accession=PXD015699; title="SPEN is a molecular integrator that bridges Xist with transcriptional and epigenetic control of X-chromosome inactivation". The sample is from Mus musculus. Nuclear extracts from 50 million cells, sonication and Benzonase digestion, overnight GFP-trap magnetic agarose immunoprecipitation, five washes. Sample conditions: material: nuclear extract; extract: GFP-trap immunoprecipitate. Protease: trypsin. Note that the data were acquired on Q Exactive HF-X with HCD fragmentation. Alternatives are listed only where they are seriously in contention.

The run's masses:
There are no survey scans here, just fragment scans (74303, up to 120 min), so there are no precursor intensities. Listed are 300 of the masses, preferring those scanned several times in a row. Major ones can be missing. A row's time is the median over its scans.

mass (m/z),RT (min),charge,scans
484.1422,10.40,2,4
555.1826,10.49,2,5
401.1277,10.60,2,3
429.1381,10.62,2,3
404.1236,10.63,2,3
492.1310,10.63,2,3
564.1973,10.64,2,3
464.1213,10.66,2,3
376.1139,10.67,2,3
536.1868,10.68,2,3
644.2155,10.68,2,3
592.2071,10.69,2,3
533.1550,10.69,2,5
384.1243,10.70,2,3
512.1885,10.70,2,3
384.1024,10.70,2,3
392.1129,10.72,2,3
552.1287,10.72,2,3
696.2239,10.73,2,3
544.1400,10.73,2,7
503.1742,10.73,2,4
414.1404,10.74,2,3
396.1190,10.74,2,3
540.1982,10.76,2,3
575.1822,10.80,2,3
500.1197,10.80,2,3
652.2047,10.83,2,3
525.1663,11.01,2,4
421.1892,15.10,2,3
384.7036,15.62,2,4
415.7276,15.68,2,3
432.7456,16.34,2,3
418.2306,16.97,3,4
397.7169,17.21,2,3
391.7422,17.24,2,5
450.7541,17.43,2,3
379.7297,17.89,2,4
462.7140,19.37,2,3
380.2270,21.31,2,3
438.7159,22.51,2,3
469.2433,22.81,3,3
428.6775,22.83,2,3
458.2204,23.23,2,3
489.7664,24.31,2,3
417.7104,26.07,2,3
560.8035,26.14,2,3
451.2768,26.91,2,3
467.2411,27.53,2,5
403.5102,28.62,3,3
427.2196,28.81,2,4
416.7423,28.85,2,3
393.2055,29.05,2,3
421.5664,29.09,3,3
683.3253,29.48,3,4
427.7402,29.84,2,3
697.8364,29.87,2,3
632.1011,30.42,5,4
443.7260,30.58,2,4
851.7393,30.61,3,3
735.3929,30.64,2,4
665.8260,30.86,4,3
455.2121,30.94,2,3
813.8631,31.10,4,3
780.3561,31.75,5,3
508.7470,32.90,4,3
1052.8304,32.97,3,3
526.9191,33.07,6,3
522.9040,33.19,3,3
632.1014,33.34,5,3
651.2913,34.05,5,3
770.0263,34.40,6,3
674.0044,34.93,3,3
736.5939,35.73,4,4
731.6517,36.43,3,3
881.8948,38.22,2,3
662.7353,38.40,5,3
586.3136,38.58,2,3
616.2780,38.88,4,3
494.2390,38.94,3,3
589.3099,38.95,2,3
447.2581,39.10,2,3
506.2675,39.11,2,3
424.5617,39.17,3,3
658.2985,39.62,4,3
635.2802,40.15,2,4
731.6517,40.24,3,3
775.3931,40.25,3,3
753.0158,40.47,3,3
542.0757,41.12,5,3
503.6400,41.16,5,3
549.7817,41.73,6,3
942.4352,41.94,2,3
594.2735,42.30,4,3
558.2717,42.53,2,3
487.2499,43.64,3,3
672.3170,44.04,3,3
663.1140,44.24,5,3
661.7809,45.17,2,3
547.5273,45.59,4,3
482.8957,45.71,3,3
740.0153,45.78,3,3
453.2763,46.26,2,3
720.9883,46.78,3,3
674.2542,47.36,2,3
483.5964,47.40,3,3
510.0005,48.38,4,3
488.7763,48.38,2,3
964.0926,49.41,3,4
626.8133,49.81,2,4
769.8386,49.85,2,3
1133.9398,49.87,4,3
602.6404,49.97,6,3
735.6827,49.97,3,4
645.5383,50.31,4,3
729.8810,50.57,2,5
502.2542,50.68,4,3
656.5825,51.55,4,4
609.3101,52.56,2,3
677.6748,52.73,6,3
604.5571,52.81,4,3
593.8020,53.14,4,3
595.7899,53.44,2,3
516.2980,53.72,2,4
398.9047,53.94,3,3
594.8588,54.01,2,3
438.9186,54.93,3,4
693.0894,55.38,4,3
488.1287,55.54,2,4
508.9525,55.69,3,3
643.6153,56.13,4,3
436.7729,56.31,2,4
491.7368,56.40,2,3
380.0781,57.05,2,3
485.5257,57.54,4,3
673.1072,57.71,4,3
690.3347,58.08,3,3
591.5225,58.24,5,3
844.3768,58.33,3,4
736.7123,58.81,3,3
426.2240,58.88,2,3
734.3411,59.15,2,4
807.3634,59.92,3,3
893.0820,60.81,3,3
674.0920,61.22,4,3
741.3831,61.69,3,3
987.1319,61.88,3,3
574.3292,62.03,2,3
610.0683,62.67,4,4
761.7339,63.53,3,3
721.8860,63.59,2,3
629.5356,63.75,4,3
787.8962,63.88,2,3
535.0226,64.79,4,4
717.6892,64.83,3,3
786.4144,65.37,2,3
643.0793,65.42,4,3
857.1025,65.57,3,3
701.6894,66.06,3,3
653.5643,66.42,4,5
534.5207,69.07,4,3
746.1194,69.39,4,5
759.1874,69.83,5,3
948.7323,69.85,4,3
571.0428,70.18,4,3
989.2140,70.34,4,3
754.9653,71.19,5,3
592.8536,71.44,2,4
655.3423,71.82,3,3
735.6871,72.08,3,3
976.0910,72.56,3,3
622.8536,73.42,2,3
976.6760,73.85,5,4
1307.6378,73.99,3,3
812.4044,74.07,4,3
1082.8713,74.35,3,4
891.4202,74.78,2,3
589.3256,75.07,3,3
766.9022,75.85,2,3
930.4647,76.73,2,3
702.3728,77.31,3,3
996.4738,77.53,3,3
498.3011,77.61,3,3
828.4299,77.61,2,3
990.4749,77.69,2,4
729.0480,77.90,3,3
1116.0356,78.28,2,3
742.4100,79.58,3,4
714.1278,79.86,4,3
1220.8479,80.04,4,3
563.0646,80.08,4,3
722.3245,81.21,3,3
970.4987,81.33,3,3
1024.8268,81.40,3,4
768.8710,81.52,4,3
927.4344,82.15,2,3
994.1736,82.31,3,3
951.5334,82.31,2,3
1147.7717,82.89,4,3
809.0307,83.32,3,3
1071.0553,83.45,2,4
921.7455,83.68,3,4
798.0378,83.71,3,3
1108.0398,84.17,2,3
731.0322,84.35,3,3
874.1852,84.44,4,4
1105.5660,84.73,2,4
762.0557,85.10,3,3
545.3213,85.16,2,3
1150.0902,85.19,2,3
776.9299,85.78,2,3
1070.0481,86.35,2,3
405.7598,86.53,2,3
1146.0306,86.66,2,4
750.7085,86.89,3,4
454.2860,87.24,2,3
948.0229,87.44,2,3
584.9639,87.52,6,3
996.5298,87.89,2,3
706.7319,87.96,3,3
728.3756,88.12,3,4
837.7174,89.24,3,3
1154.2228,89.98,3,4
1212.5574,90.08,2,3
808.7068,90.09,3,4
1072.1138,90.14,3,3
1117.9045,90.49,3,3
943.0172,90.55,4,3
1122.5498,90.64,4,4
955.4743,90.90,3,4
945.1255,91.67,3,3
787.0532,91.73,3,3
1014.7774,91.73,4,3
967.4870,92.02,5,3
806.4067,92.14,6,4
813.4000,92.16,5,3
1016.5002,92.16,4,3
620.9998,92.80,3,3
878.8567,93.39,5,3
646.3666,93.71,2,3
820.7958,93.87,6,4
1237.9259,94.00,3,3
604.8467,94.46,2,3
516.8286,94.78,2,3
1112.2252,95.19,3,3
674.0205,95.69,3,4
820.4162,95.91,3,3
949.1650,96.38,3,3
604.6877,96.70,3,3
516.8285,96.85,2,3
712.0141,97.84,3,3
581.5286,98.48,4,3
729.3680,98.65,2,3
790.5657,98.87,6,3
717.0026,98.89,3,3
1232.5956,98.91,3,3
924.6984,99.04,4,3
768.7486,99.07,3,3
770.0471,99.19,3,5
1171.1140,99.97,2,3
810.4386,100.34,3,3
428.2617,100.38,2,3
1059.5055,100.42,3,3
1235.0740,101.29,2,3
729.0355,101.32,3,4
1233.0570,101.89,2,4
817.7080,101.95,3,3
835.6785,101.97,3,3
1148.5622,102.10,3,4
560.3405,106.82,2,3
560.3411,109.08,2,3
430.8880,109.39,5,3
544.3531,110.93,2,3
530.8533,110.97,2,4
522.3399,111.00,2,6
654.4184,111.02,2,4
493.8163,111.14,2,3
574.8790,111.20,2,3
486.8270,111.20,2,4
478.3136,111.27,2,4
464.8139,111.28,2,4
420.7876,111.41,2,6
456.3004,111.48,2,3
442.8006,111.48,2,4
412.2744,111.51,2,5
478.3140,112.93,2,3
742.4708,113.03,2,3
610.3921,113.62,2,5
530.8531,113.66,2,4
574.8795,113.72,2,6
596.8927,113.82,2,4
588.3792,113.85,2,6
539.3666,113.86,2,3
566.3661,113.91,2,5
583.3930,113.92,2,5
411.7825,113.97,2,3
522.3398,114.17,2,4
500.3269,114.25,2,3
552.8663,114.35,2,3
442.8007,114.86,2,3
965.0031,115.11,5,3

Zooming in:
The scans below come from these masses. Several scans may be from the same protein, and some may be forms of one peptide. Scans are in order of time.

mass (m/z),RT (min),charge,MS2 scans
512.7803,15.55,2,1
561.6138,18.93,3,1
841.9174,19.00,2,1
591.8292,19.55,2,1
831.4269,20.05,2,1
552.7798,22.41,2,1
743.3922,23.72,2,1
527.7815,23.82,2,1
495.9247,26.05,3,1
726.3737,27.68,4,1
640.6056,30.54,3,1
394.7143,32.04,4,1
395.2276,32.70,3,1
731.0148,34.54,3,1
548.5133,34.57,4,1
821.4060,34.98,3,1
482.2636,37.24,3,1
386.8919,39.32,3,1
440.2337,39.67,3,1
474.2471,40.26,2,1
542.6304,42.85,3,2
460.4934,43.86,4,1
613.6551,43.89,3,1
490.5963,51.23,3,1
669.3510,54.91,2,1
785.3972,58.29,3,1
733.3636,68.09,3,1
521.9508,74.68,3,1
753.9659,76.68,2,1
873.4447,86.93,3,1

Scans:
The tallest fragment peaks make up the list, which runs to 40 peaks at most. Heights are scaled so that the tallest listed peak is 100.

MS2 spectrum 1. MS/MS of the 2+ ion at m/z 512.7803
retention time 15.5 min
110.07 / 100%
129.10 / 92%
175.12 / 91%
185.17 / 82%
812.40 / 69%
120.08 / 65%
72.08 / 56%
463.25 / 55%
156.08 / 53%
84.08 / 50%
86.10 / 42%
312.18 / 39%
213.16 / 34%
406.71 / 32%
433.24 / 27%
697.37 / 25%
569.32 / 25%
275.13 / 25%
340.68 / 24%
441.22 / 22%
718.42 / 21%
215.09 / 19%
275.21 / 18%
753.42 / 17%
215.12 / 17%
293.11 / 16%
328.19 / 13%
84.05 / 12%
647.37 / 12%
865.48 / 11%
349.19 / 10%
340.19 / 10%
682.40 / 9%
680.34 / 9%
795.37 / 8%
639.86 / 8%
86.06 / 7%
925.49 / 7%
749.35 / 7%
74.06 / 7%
Peptide call: VLDQKEHR
Match probability: 0.99
From: Heterogeneous nuclear ribonucleoprotein A/B (Hnrnpab, Q99020)
Assignments:
mz,ion
72.08,imm. V
84.05,imm. E-18
84.08,imm. K-17
86.10,imm. L/I
110.07,imm. H
175.12,y1
185.17,a2
213.16,b2
312.18,y2
328.19,b3
340.19,y5-18^2
340.68,y5-17^2
349.19,y5^2
406.71,y6^2
441.22,y3
463.25,y7^2
569.32,y4
680.34,y5-17
697.37,y5
795.37,y6-17
812.40,y6
925.49,y7

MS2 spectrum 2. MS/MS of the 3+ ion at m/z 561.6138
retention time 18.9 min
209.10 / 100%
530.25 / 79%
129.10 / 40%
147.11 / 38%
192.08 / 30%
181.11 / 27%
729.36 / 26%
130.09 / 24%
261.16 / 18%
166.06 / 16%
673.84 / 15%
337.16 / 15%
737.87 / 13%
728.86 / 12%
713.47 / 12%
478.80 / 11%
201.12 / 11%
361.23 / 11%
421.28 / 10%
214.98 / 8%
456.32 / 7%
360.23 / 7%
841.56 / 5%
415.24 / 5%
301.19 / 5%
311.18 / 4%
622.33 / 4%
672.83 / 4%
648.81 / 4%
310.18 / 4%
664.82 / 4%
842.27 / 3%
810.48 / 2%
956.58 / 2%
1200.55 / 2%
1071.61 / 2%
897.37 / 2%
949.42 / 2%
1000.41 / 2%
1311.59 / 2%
Peptide call: AHQCGDDDKTRPLVK
Match probability: 0.99
From: Telomerase RNA component interacting RNase (Trir, Q9D735)
Assignments:
mz,ion
129.10,y1-18
130.09,y1-17
147.11,y1
181.11,a2
209.10,b2
337.16,b3
421.28,y7^2
456.32,y4
478.80,y8^2
622.33,y11^2
673.84,y12^2
713.47,y6
728.86,y13-18^2
729.36,y13-17^2
737.87,y13^2
841.56,y7
842.27,b8
956.58,y8
1071.61,y9

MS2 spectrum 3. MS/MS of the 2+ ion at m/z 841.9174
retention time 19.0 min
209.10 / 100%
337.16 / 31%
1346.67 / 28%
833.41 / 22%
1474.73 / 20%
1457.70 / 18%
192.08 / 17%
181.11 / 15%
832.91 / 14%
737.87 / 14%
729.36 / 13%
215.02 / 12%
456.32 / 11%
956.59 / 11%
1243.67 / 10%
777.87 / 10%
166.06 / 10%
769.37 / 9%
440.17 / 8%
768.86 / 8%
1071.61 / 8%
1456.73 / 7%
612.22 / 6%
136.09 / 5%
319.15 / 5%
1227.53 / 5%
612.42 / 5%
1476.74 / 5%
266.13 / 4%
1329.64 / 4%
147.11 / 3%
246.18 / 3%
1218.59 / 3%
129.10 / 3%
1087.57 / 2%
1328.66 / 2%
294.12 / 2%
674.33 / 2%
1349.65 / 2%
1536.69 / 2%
Same neutral mass as scan 2, in a different charge state and at about the same time. The peaks in common include scan 2's b2, b3, y1, y4, y8, y9 and y13^2.
Peptide call: AHQCGDDDKTRPLVK
Match probability: 0.99
From: Telomerase RNA component interacting RNase (Trir, Q9D735)
Assignments:
mz,ion
129.10,y1-18
147.11,y1
181.11,a2
209.10,b2
246.18,y2
266.13,HQ internal
319.15,b3-18
337.16,b3
440.17,b4
456.32,y4
612.22,b6
612.42,y5
729.36,y13-17^2
737.87,y13^2
768.86,b14^2
769.37,b14^2 isotope
832.91,precursor-18^2
833.41,precursor-17^2
956.59,y8
1071.61,y9
1227.53,b11
1243.67,y11
1328.66,y12-18
1329.64,y12-17
1346.67,y12
1456.73,y13-18
1457.70,y13-17
1474.73,y13

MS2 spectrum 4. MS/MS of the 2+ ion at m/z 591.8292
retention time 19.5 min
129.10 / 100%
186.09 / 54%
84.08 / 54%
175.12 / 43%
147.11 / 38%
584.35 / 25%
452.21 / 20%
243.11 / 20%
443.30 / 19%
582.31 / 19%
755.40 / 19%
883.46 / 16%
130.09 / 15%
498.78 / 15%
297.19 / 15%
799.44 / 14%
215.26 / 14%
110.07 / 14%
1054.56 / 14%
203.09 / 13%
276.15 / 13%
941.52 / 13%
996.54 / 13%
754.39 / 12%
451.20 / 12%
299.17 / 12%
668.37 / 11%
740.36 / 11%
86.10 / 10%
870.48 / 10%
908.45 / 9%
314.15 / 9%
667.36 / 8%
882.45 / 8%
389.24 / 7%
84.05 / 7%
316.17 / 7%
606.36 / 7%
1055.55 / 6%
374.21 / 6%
Peptide call: KGEYVYPAKK
Match probability: 0.99
From: Putative helicase MOV-10 (Mov10, P23249)
Assignments:
mz,ion
84.05,imm. E-18
84.08,imm. K-17
129.10,y1-18
130.09,y1-17
147.11,y1
443.30,y4
606.36,y5
740.36,b6
908.45,b8
1054.56,y9

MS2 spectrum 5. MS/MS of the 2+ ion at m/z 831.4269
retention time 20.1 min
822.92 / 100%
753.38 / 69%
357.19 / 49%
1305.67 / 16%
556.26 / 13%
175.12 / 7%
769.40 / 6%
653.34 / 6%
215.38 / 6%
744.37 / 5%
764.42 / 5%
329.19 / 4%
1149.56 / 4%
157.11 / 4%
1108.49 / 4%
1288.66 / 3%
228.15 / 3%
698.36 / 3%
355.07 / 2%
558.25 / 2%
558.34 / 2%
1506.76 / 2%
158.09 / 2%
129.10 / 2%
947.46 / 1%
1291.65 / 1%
Peptide call: RAEPPGREAPGPAGSGR
Match probability: 0.90
From: Telomerase RNA component interacting RNase (Trir, Q9D735)
Assignments:
mz,ion
157.11,y1-18
158.09,y1-17
175.12,y1
228.15,b2
329.19,a3
357.19,b3
653.34,y14^2
698.36,y8
744.37,b16^2
753.38,y16^2
764.42,b7
769.40,y9
822.92,precursor-17^2
1305.67,y14

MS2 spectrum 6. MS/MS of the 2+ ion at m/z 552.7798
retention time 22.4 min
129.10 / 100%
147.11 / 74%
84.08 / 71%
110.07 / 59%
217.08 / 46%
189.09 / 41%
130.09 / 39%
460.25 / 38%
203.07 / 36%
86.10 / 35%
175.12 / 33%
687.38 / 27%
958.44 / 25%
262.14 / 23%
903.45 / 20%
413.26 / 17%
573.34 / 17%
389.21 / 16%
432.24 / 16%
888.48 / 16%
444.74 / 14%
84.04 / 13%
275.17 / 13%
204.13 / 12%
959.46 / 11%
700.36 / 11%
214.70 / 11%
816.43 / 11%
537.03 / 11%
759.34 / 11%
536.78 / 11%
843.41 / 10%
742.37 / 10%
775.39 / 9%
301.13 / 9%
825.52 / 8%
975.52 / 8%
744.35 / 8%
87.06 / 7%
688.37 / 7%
Peptide call: SELEREVDK
Match probability: 0.99
From: Transcription factor MafF (Maff, O54791)
Assignments:
mz,ion
84.04,imm. E-18
84.08,imm. K-17
86.10,imm. L/I
129.10,y1-18
130.09,y1-17
147.11,y1
189.09,a2
217.08,b2
262.14,y2
444.74,y7^2
744.35,b6
775.39,y6
843.41,b7
888.48,y7
958.44,b8
Probable co-eluting peptide: SDSENLANAGK [z=2] - b2 203.07, y2 204.13, y3 275.17, y4 389.21, y5 460.25, y6 573.34, y7 687.38, y9 903.45

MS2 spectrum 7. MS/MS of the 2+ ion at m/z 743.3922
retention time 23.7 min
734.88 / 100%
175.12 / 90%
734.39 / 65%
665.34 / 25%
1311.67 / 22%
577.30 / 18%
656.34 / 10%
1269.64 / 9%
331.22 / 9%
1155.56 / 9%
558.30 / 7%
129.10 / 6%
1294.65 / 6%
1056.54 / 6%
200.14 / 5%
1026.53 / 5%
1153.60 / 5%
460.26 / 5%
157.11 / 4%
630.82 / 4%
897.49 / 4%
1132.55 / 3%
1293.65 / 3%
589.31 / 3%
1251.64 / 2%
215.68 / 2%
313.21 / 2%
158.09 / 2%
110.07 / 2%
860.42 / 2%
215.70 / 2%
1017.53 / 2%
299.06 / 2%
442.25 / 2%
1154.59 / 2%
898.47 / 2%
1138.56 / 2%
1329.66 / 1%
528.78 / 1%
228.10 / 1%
Peptide call: no reliable match

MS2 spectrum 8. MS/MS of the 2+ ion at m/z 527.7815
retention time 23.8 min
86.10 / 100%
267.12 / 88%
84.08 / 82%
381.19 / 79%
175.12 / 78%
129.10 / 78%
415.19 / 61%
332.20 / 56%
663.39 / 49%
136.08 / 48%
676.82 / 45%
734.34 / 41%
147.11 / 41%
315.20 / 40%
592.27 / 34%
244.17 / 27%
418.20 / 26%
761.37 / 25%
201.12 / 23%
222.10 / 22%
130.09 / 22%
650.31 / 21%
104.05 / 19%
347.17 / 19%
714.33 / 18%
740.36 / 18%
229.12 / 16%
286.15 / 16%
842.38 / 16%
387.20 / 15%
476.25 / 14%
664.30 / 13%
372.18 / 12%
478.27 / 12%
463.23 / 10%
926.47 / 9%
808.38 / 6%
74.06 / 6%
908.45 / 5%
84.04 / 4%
Against scan 4, this peptide measures about 128.10 Da lighter. Recurring here: scan 4's b6, b8 and y1. Shifted by that mass: scan 4's y4 to 315.20 (y3 here), y5 to 478.27 (y4 here), y9 to 926.47 (y8 here).
Peptide call: KGEYVYPAK
Match probability: 0.99
From: Putative helicase MOV-10 (Mov10, P23249)
Assignments:
mz,ion
84.04,imm. E-18
84.08,imm. K-17
129.10,y1-18
130.09,y1-17
136.08,imm. Y
147.11,y1
201.12,y2-17
315.20,y3
478.27,y4
740.36,b6
908.45,b8
926.47,y8

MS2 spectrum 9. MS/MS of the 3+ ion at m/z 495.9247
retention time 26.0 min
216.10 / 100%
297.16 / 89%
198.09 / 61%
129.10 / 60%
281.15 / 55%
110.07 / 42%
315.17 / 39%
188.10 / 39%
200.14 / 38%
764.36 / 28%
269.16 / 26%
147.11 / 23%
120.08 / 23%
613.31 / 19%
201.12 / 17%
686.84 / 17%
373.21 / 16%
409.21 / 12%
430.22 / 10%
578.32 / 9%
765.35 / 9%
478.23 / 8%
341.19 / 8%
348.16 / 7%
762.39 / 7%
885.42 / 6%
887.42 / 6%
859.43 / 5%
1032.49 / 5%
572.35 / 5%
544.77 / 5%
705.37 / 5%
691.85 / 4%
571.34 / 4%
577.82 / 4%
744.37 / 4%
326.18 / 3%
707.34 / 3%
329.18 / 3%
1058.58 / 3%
Peptide call: IFHDRAEYLHGK
Match probability: 0.99
From: Putative helicase MOV-10 (Mov10, P23249)
Assignments:
mz,ion
110.07,imm. H
120.08,imm. F
129.10,y1-18
147.11,y1
341.19,y3
409.21,y10^3
544.77,y9^2
613.31,y10^2
686.84,y11^2
1032.49,b8

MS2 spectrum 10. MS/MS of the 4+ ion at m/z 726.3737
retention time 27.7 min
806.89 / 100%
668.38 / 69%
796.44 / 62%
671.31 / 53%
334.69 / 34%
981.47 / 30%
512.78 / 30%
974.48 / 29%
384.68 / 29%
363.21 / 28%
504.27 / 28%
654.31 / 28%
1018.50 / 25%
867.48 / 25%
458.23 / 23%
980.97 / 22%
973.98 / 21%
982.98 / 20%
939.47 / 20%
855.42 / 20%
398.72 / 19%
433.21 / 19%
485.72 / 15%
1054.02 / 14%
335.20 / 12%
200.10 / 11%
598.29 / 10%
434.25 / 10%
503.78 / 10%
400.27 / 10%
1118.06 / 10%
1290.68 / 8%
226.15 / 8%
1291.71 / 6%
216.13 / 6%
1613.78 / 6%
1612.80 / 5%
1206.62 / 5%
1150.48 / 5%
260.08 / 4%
Peptide call: QRQEEPPPGPQRPDPPASAAAGPGNPKR
Match probability: 0.90
From: Telomerase RNA component interacting RNase (Trir, Q9D735)
Assignments:
mz,ion
200.10,AAG internal
226.15,PK internal
334.69,y6^2
363.21,y7^2
384.68,b6^2
398.72,y8^2
400.27,y3
433.21,b7^2
434.25,y9^2
504.27,y11-18^2
668.38,y6
671.31,b5
796.44,y8
806.89,b14^2
855.42,b15^2
867.48,y9
939.47,b17^2
973.98,b18-18^2
974.48,b18-17^2
982.98,b18^2
1018.50,b19^2
1054.02,b20^2
1118.06,b22^2
1290.68,y14
1612.80,b14

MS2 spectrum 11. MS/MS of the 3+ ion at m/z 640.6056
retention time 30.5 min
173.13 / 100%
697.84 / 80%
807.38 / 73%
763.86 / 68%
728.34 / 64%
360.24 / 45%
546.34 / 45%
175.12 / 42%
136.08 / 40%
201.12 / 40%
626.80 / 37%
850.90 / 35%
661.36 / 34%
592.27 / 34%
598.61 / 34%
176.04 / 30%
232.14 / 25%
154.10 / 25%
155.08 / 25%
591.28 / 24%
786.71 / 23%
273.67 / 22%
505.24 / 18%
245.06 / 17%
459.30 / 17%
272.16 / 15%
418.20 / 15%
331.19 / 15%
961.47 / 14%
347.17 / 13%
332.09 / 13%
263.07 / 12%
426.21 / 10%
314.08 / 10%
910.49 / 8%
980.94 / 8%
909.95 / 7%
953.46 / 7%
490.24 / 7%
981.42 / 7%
Peptide call: RSCQMEFGESIM[+15.9949]SENR
Match probability: 0.35
Other possibilities: RSCQM[+15.9949]EFGESIMSENR 0.15
The peaks do not settle the modification site.
From: Dual specificity phosphatase 16 (Dusp16, Q6PCP3), if the peptide is right
Assignments for the first candidate:
mz,ion
175.12,y1
418.20,y3
505.24,y4
981.42,y8

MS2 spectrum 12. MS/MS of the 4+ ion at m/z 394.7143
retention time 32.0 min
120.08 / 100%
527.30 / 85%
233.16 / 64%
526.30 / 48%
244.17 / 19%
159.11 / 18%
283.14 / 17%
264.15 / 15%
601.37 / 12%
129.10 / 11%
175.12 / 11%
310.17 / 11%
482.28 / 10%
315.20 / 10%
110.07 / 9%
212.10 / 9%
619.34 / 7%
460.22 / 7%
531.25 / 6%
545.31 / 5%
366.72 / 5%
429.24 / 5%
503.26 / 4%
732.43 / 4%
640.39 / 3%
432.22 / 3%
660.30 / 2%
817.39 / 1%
Peptide call: TRDSAEAIIHGLHR
Match probability: 0.90
From: Telomeric repeat-binding factor 1 (Terf1, P70371)
Assignments:
mz,ion
110.07,imm. H
175.12,y1
310.17,y5^2
366.72,y6^2
432.22,a4
460.22,b4
482.28,y4
503.26,a5
531.25,b5
619.34,y5
660.30,b6
732.43,y6

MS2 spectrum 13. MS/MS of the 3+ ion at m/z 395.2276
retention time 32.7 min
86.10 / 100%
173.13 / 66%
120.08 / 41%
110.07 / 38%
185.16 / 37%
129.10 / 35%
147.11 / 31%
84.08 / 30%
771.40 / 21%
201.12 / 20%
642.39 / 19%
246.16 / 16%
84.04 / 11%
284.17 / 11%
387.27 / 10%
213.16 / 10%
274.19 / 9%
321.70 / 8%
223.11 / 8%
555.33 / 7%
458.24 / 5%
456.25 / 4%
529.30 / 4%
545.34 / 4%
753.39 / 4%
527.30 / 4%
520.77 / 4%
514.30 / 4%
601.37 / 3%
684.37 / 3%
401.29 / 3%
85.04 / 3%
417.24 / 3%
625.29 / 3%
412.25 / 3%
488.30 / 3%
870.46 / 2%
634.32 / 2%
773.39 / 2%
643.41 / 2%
Peptide call: LVTVSESALHK
Match probability: 0.99
From: Breast cancer type 2 susceptibility protein homolog (Brca2, P97929)
Assignments:
mz,ion
84.04,imm. E-18
84.08,imm. K-17
86.10,imm. L/I
110.07,imm. H
129.10,y1-18
147.11,y1
173.13,VT-28 internal
185.16,a2
201.12,VT internal
213.16,b2
284.17,y2
555.33,y5
684.37,y6
753.39,y7-18
771.40,y7
870.46,y8

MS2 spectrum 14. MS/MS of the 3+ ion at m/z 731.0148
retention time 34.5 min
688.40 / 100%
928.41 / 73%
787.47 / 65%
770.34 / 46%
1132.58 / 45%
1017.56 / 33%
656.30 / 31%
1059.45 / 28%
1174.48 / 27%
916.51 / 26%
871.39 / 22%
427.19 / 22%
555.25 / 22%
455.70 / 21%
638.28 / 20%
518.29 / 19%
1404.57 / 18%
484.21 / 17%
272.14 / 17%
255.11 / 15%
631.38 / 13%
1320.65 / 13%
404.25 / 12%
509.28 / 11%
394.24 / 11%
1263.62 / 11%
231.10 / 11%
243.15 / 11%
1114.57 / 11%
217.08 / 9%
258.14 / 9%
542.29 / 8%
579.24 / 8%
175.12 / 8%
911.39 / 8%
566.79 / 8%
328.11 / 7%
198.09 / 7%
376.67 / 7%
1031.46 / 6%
Peptide call: DRPDATNTGMDTEVGLNKEK
Match probability: 0.99
From: Telomeric repeat-binding factor 1 (Terf1, P70371)
Assignments:
mz,ion
217.08,DT internal
231.10,TE internal
243.15,NK internal
255.11,b2-17
258.14,y2-18
272.14,b2
376.67,b7-18^2
394.24,y7^2
404.25,y3
427.19,b8-18^2
455.70,b9-18^2
484.21,b4
509.28,y9^2
518.29,y4
555.25,b5
566.79,y10^2
579.24,b11-17^2
631.38,y5
656.30,b6
688.40,y6
770.34,b7
787.47,y7
871.39,b8
911.39,b9-17
916.51,y8
928.41,b9
1017.56,y9
1031.46,a10
1059.45,b10
1114.57,y10-18
1132.58,y10
1174.48,b11
1263.62,y11
1320.65,y12
1404.57,b13

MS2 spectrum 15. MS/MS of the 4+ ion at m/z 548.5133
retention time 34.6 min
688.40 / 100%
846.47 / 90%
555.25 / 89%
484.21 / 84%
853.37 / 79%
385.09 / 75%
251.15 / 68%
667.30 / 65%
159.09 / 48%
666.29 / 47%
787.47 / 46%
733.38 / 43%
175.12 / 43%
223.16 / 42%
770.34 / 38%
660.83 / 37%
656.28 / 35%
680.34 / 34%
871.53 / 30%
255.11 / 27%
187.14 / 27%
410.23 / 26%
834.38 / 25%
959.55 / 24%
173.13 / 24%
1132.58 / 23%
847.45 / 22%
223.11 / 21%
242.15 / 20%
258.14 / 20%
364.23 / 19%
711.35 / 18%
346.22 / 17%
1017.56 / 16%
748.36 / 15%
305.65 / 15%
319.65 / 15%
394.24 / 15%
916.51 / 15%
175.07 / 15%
Same neutral mass as scan 14, at another charge and at about the same time. Recurring here: that scan's b5, b7, y6, y7, y7^2, y8, y9 and y10.
Peptide call: DRPDATNTGMDTEVGLNKEK
Match probability: 0.90
From: Telomeric repeat-binding factor 1 (Terf1, P70371)
Assignments:
mz,ion
255.11,b2-17
258.14,y2-18
319.65,b6-18^2
394.24,y7^2
484.21,b4
555.25,b5
660.83,y12^2
688.40,y6
711.35,y13^2
770.34,b7
787.47,y7
916.51,y8
1017.56,y9
1132.58,y10

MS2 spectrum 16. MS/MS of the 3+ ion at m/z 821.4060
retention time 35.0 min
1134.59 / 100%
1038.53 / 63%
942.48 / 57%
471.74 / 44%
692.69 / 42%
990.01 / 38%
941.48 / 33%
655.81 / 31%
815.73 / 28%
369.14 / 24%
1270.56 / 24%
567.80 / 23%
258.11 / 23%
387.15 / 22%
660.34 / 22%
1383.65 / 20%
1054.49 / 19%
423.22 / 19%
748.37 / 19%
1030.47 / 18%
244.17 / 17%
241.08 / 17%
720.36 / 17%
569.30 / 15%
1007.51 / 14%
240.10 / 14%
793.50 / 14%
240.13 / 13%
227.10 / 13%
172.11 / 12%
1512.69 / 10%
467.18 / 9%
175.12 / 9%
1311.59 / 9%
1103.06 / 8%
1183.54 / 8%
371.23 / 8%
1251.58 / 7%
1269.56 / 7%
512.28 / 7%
Peptide call: QEEPPPGPQRPDPPASAAAGPGNPK
Match probability: 0.90
From: Telomerase RNA component interacting RNase (Trir, Q9D735)
Assignments:
mz,ion
227.10,EP internal
240.10,b2-18
241.08,b2-17
244.17,y2
258.11,b2
369.14,b3-18
387.15,b3
467.18,b4-17
512.28,y5
567.80,y13^2
569.30,y6
655.81,b12-18^2
692.69,y22^3
815.73,precursor-17^3
941.48,y20^2
990.01,y21^2
1038.53,y22^2
1103.06,y23^2
1134.59,y13
1311.59,b12-17

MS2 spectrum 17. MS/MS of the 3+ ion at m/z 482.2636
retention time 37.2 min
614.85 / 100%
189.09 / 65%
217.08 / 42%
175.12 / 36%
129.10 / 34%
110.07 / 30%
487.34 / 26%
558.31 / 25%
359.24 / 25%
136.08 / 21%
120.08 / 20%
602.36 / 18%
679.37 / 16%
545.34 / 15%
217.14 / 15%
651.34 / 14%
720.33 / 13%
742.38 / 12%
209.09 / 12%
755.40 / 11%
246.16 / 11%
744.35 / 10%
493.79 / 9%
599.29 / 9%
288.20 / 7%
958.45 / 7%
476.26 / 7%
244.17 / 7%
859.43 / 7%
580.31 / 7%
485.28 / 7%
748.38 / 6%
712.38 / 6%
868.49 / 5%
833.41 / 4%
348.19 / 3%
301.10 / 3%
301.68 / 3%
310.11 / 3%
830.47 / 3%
Compared with scan 6, the neutral mass is about 340.22 Da heavier. The peaks in common include that scan's b2, b6 and b8. Moved by the same mass, divided by the ion's charge: scan 6's y1 to 487.34 (y4 here), y2 to 602.36 (y5 here), y7^2 to 614.85 (y10^2 here).
Peptide call: SELEREVDKLAR
Match probability: 0.99
From: Transcription factor MafF (Maff, O54791)
Assignments:
mz,ion
175.12,y1
189.09,a2
217.08,b2
244.17,y4^2
246.16,y2
301.68,y5^2
359.24,y3
476.26,precursor-18^3
487.34,y4
493.79,y8^2
558.31,y9^2
602.36,y5
614.85,y10^2
679.37,y11^2
744.35,b6
830.47,y7
958.45,b8

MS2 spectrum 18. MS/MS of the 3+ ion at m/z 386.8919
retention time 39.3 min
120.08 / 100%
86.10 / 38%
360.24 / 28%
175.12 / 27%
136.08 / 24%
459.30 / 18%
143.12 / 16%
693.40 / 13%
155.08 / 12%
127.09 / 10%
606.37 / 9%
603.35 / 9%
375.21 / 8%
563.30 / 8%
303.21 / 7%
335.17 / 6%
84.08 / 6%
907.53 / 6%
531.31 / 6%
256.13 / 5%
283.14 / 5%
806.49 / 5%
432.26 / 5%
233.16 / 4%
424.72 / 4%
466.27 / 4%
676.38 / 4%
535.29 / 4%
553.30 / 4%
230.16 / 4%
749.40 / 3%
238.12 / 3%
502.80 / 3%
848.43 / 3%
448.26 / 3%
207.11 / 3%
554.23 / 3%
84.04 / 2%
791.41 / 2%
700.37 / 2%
Peptide call: PGPTLSFVGKR
Match probability: 0.99
From: Telomerase RNA component interacting RNase (Trir, Q9D735)
Assignments:
mz,ion
84.08,imm. K-17
86.10,imm. L/I
120.08,imm. F
127.09,a2
155.08,b2
175.12,y1
230.16,y4^2
238.12,GPT-18 internal
256.13,GPT internal
303.21,y2
335.17,b4-18
360.24,y3
448.26,b5-18
459.30,y4
466.27,b5
502.80,y9^2
535.29,b6-18
553.30,b6
606.37,y5
676.38,y6-17
693.40,y6
700.37,b7
806.49,y7
907.53,y8

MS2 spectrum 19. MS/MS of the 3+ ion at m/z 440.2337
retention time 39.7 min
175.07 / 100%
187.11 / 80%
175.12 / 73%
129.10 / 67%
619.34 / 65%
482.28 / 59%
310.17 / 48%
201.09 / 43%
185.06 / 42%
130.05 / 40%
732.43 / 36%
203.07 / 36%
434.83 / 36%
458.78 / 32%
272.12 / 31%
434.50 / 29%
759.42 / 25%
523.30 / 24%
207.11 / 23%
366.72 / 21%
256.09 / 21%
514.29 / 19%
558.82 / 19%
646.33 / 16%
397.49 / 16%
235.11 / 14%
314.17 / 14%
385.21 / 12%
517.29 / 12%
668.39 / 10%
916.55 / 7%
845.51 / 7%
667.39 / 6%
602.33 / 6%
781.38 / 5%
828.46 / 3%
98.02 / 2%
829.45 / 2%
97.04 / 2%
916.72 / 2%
Relative to scan 12, the neutral mass is about 257.15 Da lighter. Recurring here: that scan's y1, y4, y5, y5^2, y6 and y6^2. Moved by the same mass: scan 12's b4 to 203.07 (b2 here).
Peptide call: DSAEAIIHGLHR
Match probability: 0.99
From: Telomeric repeat-binding factor 1 (Terf1, P70371)
Assignments:
mz,ion
175.07,a2
175.12,y1
185.06,b2-18
201.09,AE internal
203.07,b2
256.09,b3-18
272.12,AEA internal
310.17,y5^2
314.17,EAI internal
366.72,y6^2
385.21,AEAI internal
458.78,y8^2
482.28,y4
514.29,y9-18^2
523.30,y9^2
558.82,y10^2
602.33,y11^2
619.34,y5
732.43,y6
845.51,y7
916.55,y8

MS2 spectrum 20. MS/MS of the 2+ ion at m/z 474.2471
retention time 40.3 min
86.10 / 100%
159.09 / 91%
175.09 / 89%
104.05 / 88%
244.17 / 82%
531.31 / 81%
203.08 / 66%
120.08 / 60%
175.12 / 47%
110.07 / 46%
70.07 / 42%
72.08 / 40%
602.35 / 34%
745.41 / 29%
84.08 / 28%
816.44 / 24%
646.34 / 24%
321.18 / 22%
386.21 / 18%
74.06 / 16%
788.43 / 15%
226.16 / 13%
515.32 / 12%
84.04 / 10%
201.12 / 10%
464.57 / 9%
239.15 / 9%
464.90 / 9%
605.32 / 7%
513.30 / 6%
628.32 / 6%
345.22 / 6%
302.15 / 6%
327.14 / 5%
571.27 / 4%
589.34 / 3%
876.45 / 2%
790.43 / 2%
Peptide call: MAVDPLSSK
Match probability: 0.99
From: Transcription factor MafF (Maff, O54791)
Assignments:
mz,ion
70.07,imm. P
72.08,imm. V
84.08,imm. K-17
86.10,imm. L/I
104.05,imm. M
175.09,a2
201.12,LS internal
203.08,b2
302.15,b3
321.18,y3
513.30,y5-18
531.31,y5
646.34,y6
745.41,y7
816.44,y8

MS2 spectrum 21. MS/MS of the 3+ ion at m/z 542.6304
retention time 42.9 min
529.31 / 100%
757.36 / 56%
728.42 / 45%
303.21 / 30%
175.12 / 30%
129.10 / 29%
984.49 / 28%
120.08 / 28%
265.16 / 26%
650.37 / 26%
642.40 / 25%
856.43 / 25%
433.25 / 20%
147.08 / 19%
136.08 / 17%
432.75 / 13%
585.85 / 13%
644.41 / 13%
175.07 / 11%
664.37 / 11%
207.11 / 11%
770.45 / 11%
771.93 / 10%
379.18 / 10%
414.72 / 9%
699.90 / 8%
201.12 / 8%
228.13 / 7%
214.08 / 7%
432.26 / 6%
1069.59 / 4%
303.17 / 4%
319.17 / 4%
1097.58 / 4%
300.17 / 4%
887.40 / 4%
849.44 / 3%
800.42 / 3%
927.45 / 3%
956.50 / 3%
Peptide call: LDRWADVQLPEKR
Match probability: 0.99
From: Putative helicase MOV-10 (Mov10, P23249)
Assignments:
mz,ion
175.12,y1
201.12,a2
228.13,VQ internal
265.16,y4^2
303.21,y2
379.18,b6^2
432.26,y3
529.31,y4
642.40,y5
757.36,b6
770.45,y6
856.43,b7
956.50,a8
984.49,b8
1069.59,a9
1097.58,b9

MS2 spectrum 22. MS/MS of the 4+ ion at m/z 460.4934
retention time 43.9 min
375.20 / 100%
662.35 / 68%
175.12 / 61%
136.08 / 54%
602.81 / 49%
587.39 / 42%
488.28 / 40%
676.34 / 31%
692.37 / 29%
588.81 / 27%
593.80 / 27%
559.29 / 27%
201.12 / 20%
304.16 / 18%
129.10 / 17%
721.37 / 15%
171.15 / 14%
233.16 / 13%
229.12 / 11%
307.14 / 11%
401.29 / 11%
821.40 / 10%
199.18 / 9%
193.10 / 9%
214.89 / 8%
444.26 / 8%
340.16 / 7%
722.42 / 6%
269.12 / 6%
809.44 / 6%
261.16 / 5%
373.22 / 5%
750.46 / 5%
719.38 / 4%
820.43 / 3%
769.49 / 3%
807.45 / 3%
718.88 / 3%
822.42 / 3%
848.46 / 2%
Peptide call: LRETGQRFESFLAER
Match probability: 0.90
From: Putative helicase MOV-10 (Mov10, P23249)
Assignments:
mz,ion
175.12,y1
233.16,FL-28 internal
261.16,FL internal
304.16,y2
375.20,y3
488.28,y4
559.29,b9^2
593.80,b10-18^2
602.81,b10^2
676.34,b11^2

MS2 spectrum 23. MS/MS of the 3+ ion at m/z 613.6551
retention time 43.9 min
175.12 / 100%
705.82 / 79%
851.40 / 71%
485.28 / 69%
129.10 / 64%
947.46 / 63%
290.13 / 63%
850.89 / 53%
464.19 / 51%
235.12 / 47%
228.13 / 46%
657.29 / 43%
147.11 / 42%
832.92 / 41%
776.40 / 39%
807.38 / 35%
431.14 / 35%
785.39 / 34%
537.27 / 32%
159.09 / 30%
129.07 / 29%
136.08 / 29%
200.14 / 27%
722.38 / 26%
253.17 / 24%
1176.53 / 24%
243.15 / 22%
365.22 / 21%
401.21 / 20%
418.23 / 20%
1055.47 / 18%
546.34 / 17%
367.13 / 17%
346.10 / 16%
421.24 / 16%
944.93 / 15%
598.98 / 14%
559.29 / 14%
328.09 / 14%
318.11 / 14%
Peptide call: LRETGQRFESFLAER
Match probability: 0.90
From: Putative helicase MOV-10 (Mov10, P23249)
Assignments:
mz,ion
175.12,y1
253.17,b2-17
421.24,b7^2
559.29,b9^2
722.38,y6
785.39,y13^2
832.92,b14^2

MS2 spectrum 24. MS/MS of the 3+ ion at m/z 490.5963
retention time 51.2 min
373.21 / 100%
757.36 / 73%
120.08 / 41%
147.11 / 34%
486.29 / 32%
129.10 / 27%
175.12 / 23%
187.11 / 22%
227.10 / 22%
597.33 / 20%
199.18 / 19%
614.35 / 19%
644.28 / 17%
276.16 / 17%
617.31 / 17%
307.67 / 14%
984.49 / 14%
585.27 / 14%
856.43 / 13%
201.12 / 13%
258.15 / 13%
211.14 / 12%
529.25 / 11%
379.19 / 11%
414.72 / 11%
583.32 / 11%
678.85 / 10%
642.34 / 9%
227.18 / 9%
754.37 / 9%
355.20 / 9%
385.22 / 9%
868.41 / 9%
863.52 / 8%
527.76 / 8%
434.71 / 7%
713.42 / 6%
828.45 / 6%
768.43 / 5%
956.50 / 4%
Against scan 21, this peptide measures about 156.10 Da lighter. Recurring here: scan 21's b6, b6^2, b7 and b8. Moved by the same mass, divided by the ion's charge: scan 21's y2 to 147.11 (y1 here), y3 to 276.16 (y2 here), y4 to 373.21 (y3 here), y4^2 to 187.11 (y3^2 here), y5 to 486.29 (y4 here).
Peptide call: LDRWADVQLPEK
Match probability: 0.99
From: Putative helicase MOV-10 (Mov10, P23249)
Assignments:
mz,ion
129.10,y1-18
147.11,y1
187.11,y3^2
201.12,a2
211.14,LP internal
227.10,PE internal
258.15,y2-18
276.16,y2
355.20,y3-18
373.21,y3
379.19,b6^2
385.22,b3
486.29,y4
529.25,DRWA internal
597.33,y5-17
614.35,y5
642.34,b5
678.85,y11^2
713.42,y6
757.36,b6
828.45,y7
856.43,b7
956.50,a8
984.49,b8

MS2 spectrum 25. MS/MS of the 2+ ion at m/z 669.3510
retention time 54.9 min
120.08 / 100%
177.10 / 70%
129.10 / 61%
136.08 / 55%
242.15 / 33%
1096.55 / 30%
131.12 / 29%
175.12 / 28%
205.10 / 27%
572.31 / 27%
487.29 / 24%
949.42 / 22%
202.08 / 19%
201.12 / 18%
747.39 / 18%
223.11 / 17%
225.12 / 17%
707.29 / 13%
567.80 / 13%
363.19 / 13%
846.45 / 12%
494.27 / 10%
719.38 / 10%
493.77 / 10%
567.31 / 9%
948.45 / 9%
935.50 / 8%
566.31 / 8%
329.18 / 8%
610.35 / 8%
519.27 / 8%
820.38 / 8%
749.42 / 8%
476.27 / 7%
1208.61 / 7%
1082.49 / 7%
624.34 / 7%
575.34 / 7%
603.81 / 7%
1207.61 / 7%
Peptide call: IQSYVGDVLSEK
Match probability: 0.99
From: Telomeric repeat-binding factor 1 (Terf1, P70371)
Assignments:
mz,ion
129.10,y1-18
136.08,imm. Y
225.12,b2-17
242.15,b2
329.18,b3
363.19,y3
476.27,y4
575.34,y5
603.81,y11-18^2
747.39,y7
846.45,y8
1096.55,y10

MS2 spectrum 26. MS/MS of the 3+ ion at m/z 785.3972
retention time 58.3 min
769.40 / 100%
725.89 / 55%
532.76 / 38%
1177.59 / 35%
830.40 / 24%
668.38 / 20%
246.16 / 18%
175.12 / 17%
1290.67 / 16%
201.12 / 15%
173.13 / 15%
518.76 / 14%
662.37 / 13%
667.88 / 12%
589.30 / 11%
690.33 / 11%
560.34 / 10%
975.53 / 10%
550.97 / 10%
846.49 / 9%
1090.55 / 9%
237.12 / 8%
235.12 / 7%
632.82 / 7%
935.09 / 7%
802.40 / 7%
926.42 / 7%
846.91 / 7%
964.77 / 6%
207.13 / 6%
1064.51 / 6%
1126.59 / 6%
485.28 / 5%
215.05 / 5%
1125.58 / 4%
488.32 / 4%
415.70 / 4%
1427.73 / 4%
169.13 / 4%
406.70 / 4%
Peptide call: RELSENTPHLSDEALMGLSVR
Match probability: 0.90
From: Transcription factor MafF (Maff, O54791)
Assignments:
mz,ion
173.13,LS-28 internal
175.12,y1
201.12,LS internal
207.13,PH-28 internal
235.12,PH internal
406.70,b7-18^2
415.70,b7^2
532.76,b9^2
589.30,b10^2
632.82,b11^2
662.37,y6
690.33,b12^2
802.40,a7
830.40,b7
846.49,y8
846.91,b15^2
975.53,y9
1064.51,b9
1090.55,y10
1177.59,b10
1290.67,y12
1427.73,y13

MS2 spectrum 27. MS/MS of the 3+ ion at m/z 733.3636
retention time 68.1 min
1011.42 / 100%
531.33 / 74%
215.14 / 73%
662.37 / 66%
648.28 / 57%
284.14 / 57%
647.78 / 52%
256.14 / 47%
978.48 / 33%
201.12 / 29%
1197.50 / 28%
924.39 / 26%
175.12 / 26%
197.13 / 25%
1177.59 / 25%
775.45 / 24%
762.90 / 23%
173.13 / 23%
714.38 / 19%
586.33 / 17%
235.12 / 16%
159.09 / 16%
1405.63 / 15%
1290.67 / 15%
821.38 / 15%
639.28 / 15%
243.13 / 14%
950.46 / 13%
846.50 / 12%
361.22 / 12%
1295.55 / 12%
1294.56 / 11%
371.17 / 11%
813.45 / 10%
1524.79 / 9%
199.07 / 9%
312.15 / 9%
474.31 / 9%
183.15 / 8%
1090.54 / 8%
Compared with scan 26, the neutral mass is about 156.10 Da lighter. Shared peaks include that scan's y1, y6 and y12.
Peptide call: ELSENTPHLSDEALMGLSVR
Match probability: 0.99
From: Transcription factor MafF (Maff, O54791)
Assignments:
mz,ion
173.13,LS-28 internal
175.12,y1
201.12,LS internal
215.14,a2
235.12,PH internal
243.13,b2
312.15,b3-18
361.22,y3
474.31,y4
531.33,y5
662.37,y6
762.90,y14^2
775.45,y7
978.48,y18^2
1177.59,y11
1290.67,y12
1405.63,b13-18
1524.79,y14

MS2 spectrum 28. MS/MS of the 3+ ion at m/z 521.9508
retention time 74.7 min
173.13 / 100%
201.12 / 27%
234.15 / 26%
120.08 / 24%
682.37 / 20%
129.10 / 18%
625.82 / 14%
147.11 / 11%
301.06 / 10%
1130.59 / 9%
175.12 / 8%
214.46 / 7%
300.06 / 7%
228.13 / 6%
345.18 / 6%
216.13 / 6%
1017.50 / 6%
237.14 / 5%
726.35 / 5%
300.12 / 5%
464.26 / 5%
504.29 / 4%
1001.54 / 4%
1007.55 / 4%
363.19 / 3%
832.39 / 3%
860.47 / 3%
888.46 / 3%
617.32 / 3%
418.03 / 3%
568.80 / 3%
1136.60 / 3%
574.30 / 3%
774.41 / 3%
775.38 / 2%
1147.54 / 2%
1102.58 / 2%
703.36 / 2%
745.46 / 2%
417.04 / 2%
Peptide call: SLLNEFDRIIESK
Match probability: 0.99
From: Breast cancer type 2 susceptibility protein homolog (Brca2, P97929)
Assignments:
mz,ion
120.08,imm. F
129.10,y1-18
147.11,y1
173.13,a2
201.12,b2
216.13,y2-18
228.13,LN internal
234.15,y2
345.18,y3-18
363.19,y3
504.29,y8^2
568.80,y9^2
617.32,y10-17^2
625.82,y10^2
682.37,y11^2
745.46,y6
1007.55,y8
1136.60,y9

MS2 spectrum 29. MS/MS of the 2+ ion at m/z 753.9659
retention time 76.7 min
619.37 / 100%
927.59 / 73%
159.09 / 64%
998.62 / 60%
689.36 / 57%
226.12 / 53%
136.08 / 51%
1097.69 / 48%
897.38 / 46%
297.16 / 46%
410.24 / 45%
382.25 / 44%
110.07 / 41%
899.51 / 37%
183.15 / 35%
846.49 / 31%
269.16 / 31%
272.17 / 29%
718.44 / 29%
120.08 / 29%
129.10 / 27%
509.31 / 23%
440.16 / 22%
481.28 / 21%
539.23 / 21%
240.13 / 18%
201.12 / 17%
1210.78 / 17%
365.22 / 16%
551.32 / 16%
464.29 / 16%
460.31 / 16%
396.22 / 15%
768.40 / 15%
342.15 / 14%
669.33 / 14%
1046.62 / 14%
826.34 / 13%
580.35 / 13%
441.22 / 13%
Peptide call: GPAALVAPASVITIVK
Match probability: 0.90
From: Transcription factor MafF (Maff, O54791)
Assignments:
mz,ion
129.10,y1-18
226.12,b3
240.13,PAA internal
269.16,a4
297.16,b4
382.25,a5
410.24,b5
460.31,y4
509.31,b6
580.35,b7
927.59,y9
998.62,y10
1097.69,y11
1210.78,y12

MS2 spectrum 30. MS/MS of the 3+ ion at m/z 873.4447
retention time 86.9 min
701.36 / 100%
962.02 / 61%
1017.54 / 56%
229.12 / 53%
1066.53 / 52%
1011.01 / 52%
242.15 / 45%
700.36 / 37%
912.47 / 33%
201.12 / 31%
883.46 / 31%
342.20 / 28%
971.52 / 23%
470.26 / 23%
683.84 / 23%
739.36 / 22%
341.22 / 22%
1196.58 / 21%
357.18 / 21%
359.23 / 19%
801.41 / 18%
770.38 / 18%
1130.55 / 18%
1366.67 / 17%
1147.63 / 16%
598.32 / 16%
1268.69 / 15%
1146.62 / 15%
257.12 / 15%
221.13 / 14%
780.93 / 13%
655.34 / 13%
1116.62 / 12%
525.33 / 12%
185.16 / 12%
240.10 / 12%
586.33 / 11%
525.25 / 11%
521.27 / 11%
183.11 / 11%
Peptide call: LDLQQGQDLLQGLSKLS[+79.9663]PSTSGPR
Match probability: 0.90
From: Putative helicase MOV-10 (Mov10, P23249)
Assignments:
mz,ion
201.12,a2
229.12,b2
242.15,LQ internal
257.12,QQ internal
342.20,b3
357.18,DLQ internal
470.26,b4
598.32,b5
655.34,b6
683.84,y13^2
701.36,y7
739.36,y14-17^2
770.38,y8-98
883.46,y9-98
962.02,y19-98^2
1011.01,y19^2
1066.53,y20-17^2
1130.55,y21-17^2
1146.62,y22-98^2
1196.58,y11
1268.69,y13-98
1366.67,y13

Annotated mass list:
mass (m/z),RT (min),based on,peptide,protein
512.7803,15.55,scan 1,VLDQKEHR,Hnrnpab
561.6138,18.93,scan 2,AHQCGDDDKTRPLVK,Trir
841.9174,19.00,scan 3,AHQCGDDDKTRPLVK,Trir
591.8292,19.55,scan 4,KGEYVYPAKK,Mov10
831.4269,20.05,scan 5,RAEPPGREAPGPAGSGR,Trir
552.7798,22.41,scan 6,SELEREVDK,Maff
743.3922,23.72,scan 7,not assigned,-
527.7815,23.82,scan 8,KGEYVYPAK,Mov10
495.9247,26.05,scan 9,IFHDRAEYLHGK,Mov10
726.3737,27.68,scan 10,QRQEEPPPGPQRPDPPASAAAGPGNPKR,Trir
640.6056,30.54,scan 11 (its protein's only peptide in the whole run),RSCQMEFGESIM[+15.9949]SENR (only a guess),"Dusp16, if the peptide is right (rests on one peptide)"
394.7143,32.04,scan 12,TRDSAEAIIHGLHR,Terf1
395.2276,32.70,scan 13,LVTVSESALHK,Brca2
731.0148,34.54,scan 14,DRPDATNTGMDTEVGLNKEK,Terf1
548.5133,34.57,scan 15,DRPDATNTGMDTEVGLNKEK,Terf1
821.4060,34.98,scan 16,QEEPPPGPQRPDPPASAAAGPGNPK,Trir
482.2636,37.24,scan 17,SELEREVDKLAR,Maff
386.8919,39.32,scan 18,PGPTLSFVGKR,Trir
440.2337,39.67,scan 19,DSAEAIIHGLHR,Terf1
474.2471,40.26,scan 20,MAVDPLSSK,Maff
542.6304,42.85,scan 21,LDRWADVQLPEKR,Mov10
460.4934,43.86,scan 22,LRETGQRFESFLAER,Mov10
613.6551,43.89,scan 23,LRETGQRFESFLAER,Mov10
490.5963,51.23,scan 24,LDRWADVQLPEK,Mov10
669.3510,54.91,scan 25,IQSYVGDVLSEK,Terf1
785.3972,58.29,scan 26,RELSENTPHLSDEALMGLSVR,Maff
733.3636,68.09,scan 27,ELSENTPHLSDEALMGLSVR,Maff
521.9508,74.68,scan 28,SLLNEFDRIIESK,Brca2
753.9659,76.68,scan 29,GPAALVAPASVITIVK,Maff
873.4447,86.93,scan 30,LDLQQGQDLLQGLSKLS[+79.9663]PSTSGPR,Mov10

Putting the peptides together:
- Scans 2, 3, 5, 10, 16 and 18: 5 peptides of Telomerase RNA component interacting RNase (Trir, Q9D735). These scans cover residues 7-23, 75-102, 106-116 and 159-173 of its 173 residues.
- Scans 4, 8, 9, 21, 22, 23, 24 and 30: 7 peptides of Putative helicase MOV-10 (Mov10, P23249). These scans cover residues 10-24, 79-91, 110-121, 603-612 and 954-977 of its 1004 residues.
- Scans 6, 17, 20, 26, 27 and 29: 6 peptides of Transcription factor MafF (Maff, O54791). These scans cover residues 1-9, 15-35, 84-95 and 126-141 of its 156 residues.
- Scans 12, 14, 15, 19 and 25: 4 peptides of Telomeric repeat-binding factor 1 (Terf1, P70371). These scans cover residues 88-101, 227-238 and 263-282 of its 421 residues.
- Scans 13 and 28: 2 peptides of Breast cancer type 2 susceptibility protein homolog (Brca2, P97929). These scans cover residues 2018-2028 and 2236-2248 of its 3329 residues.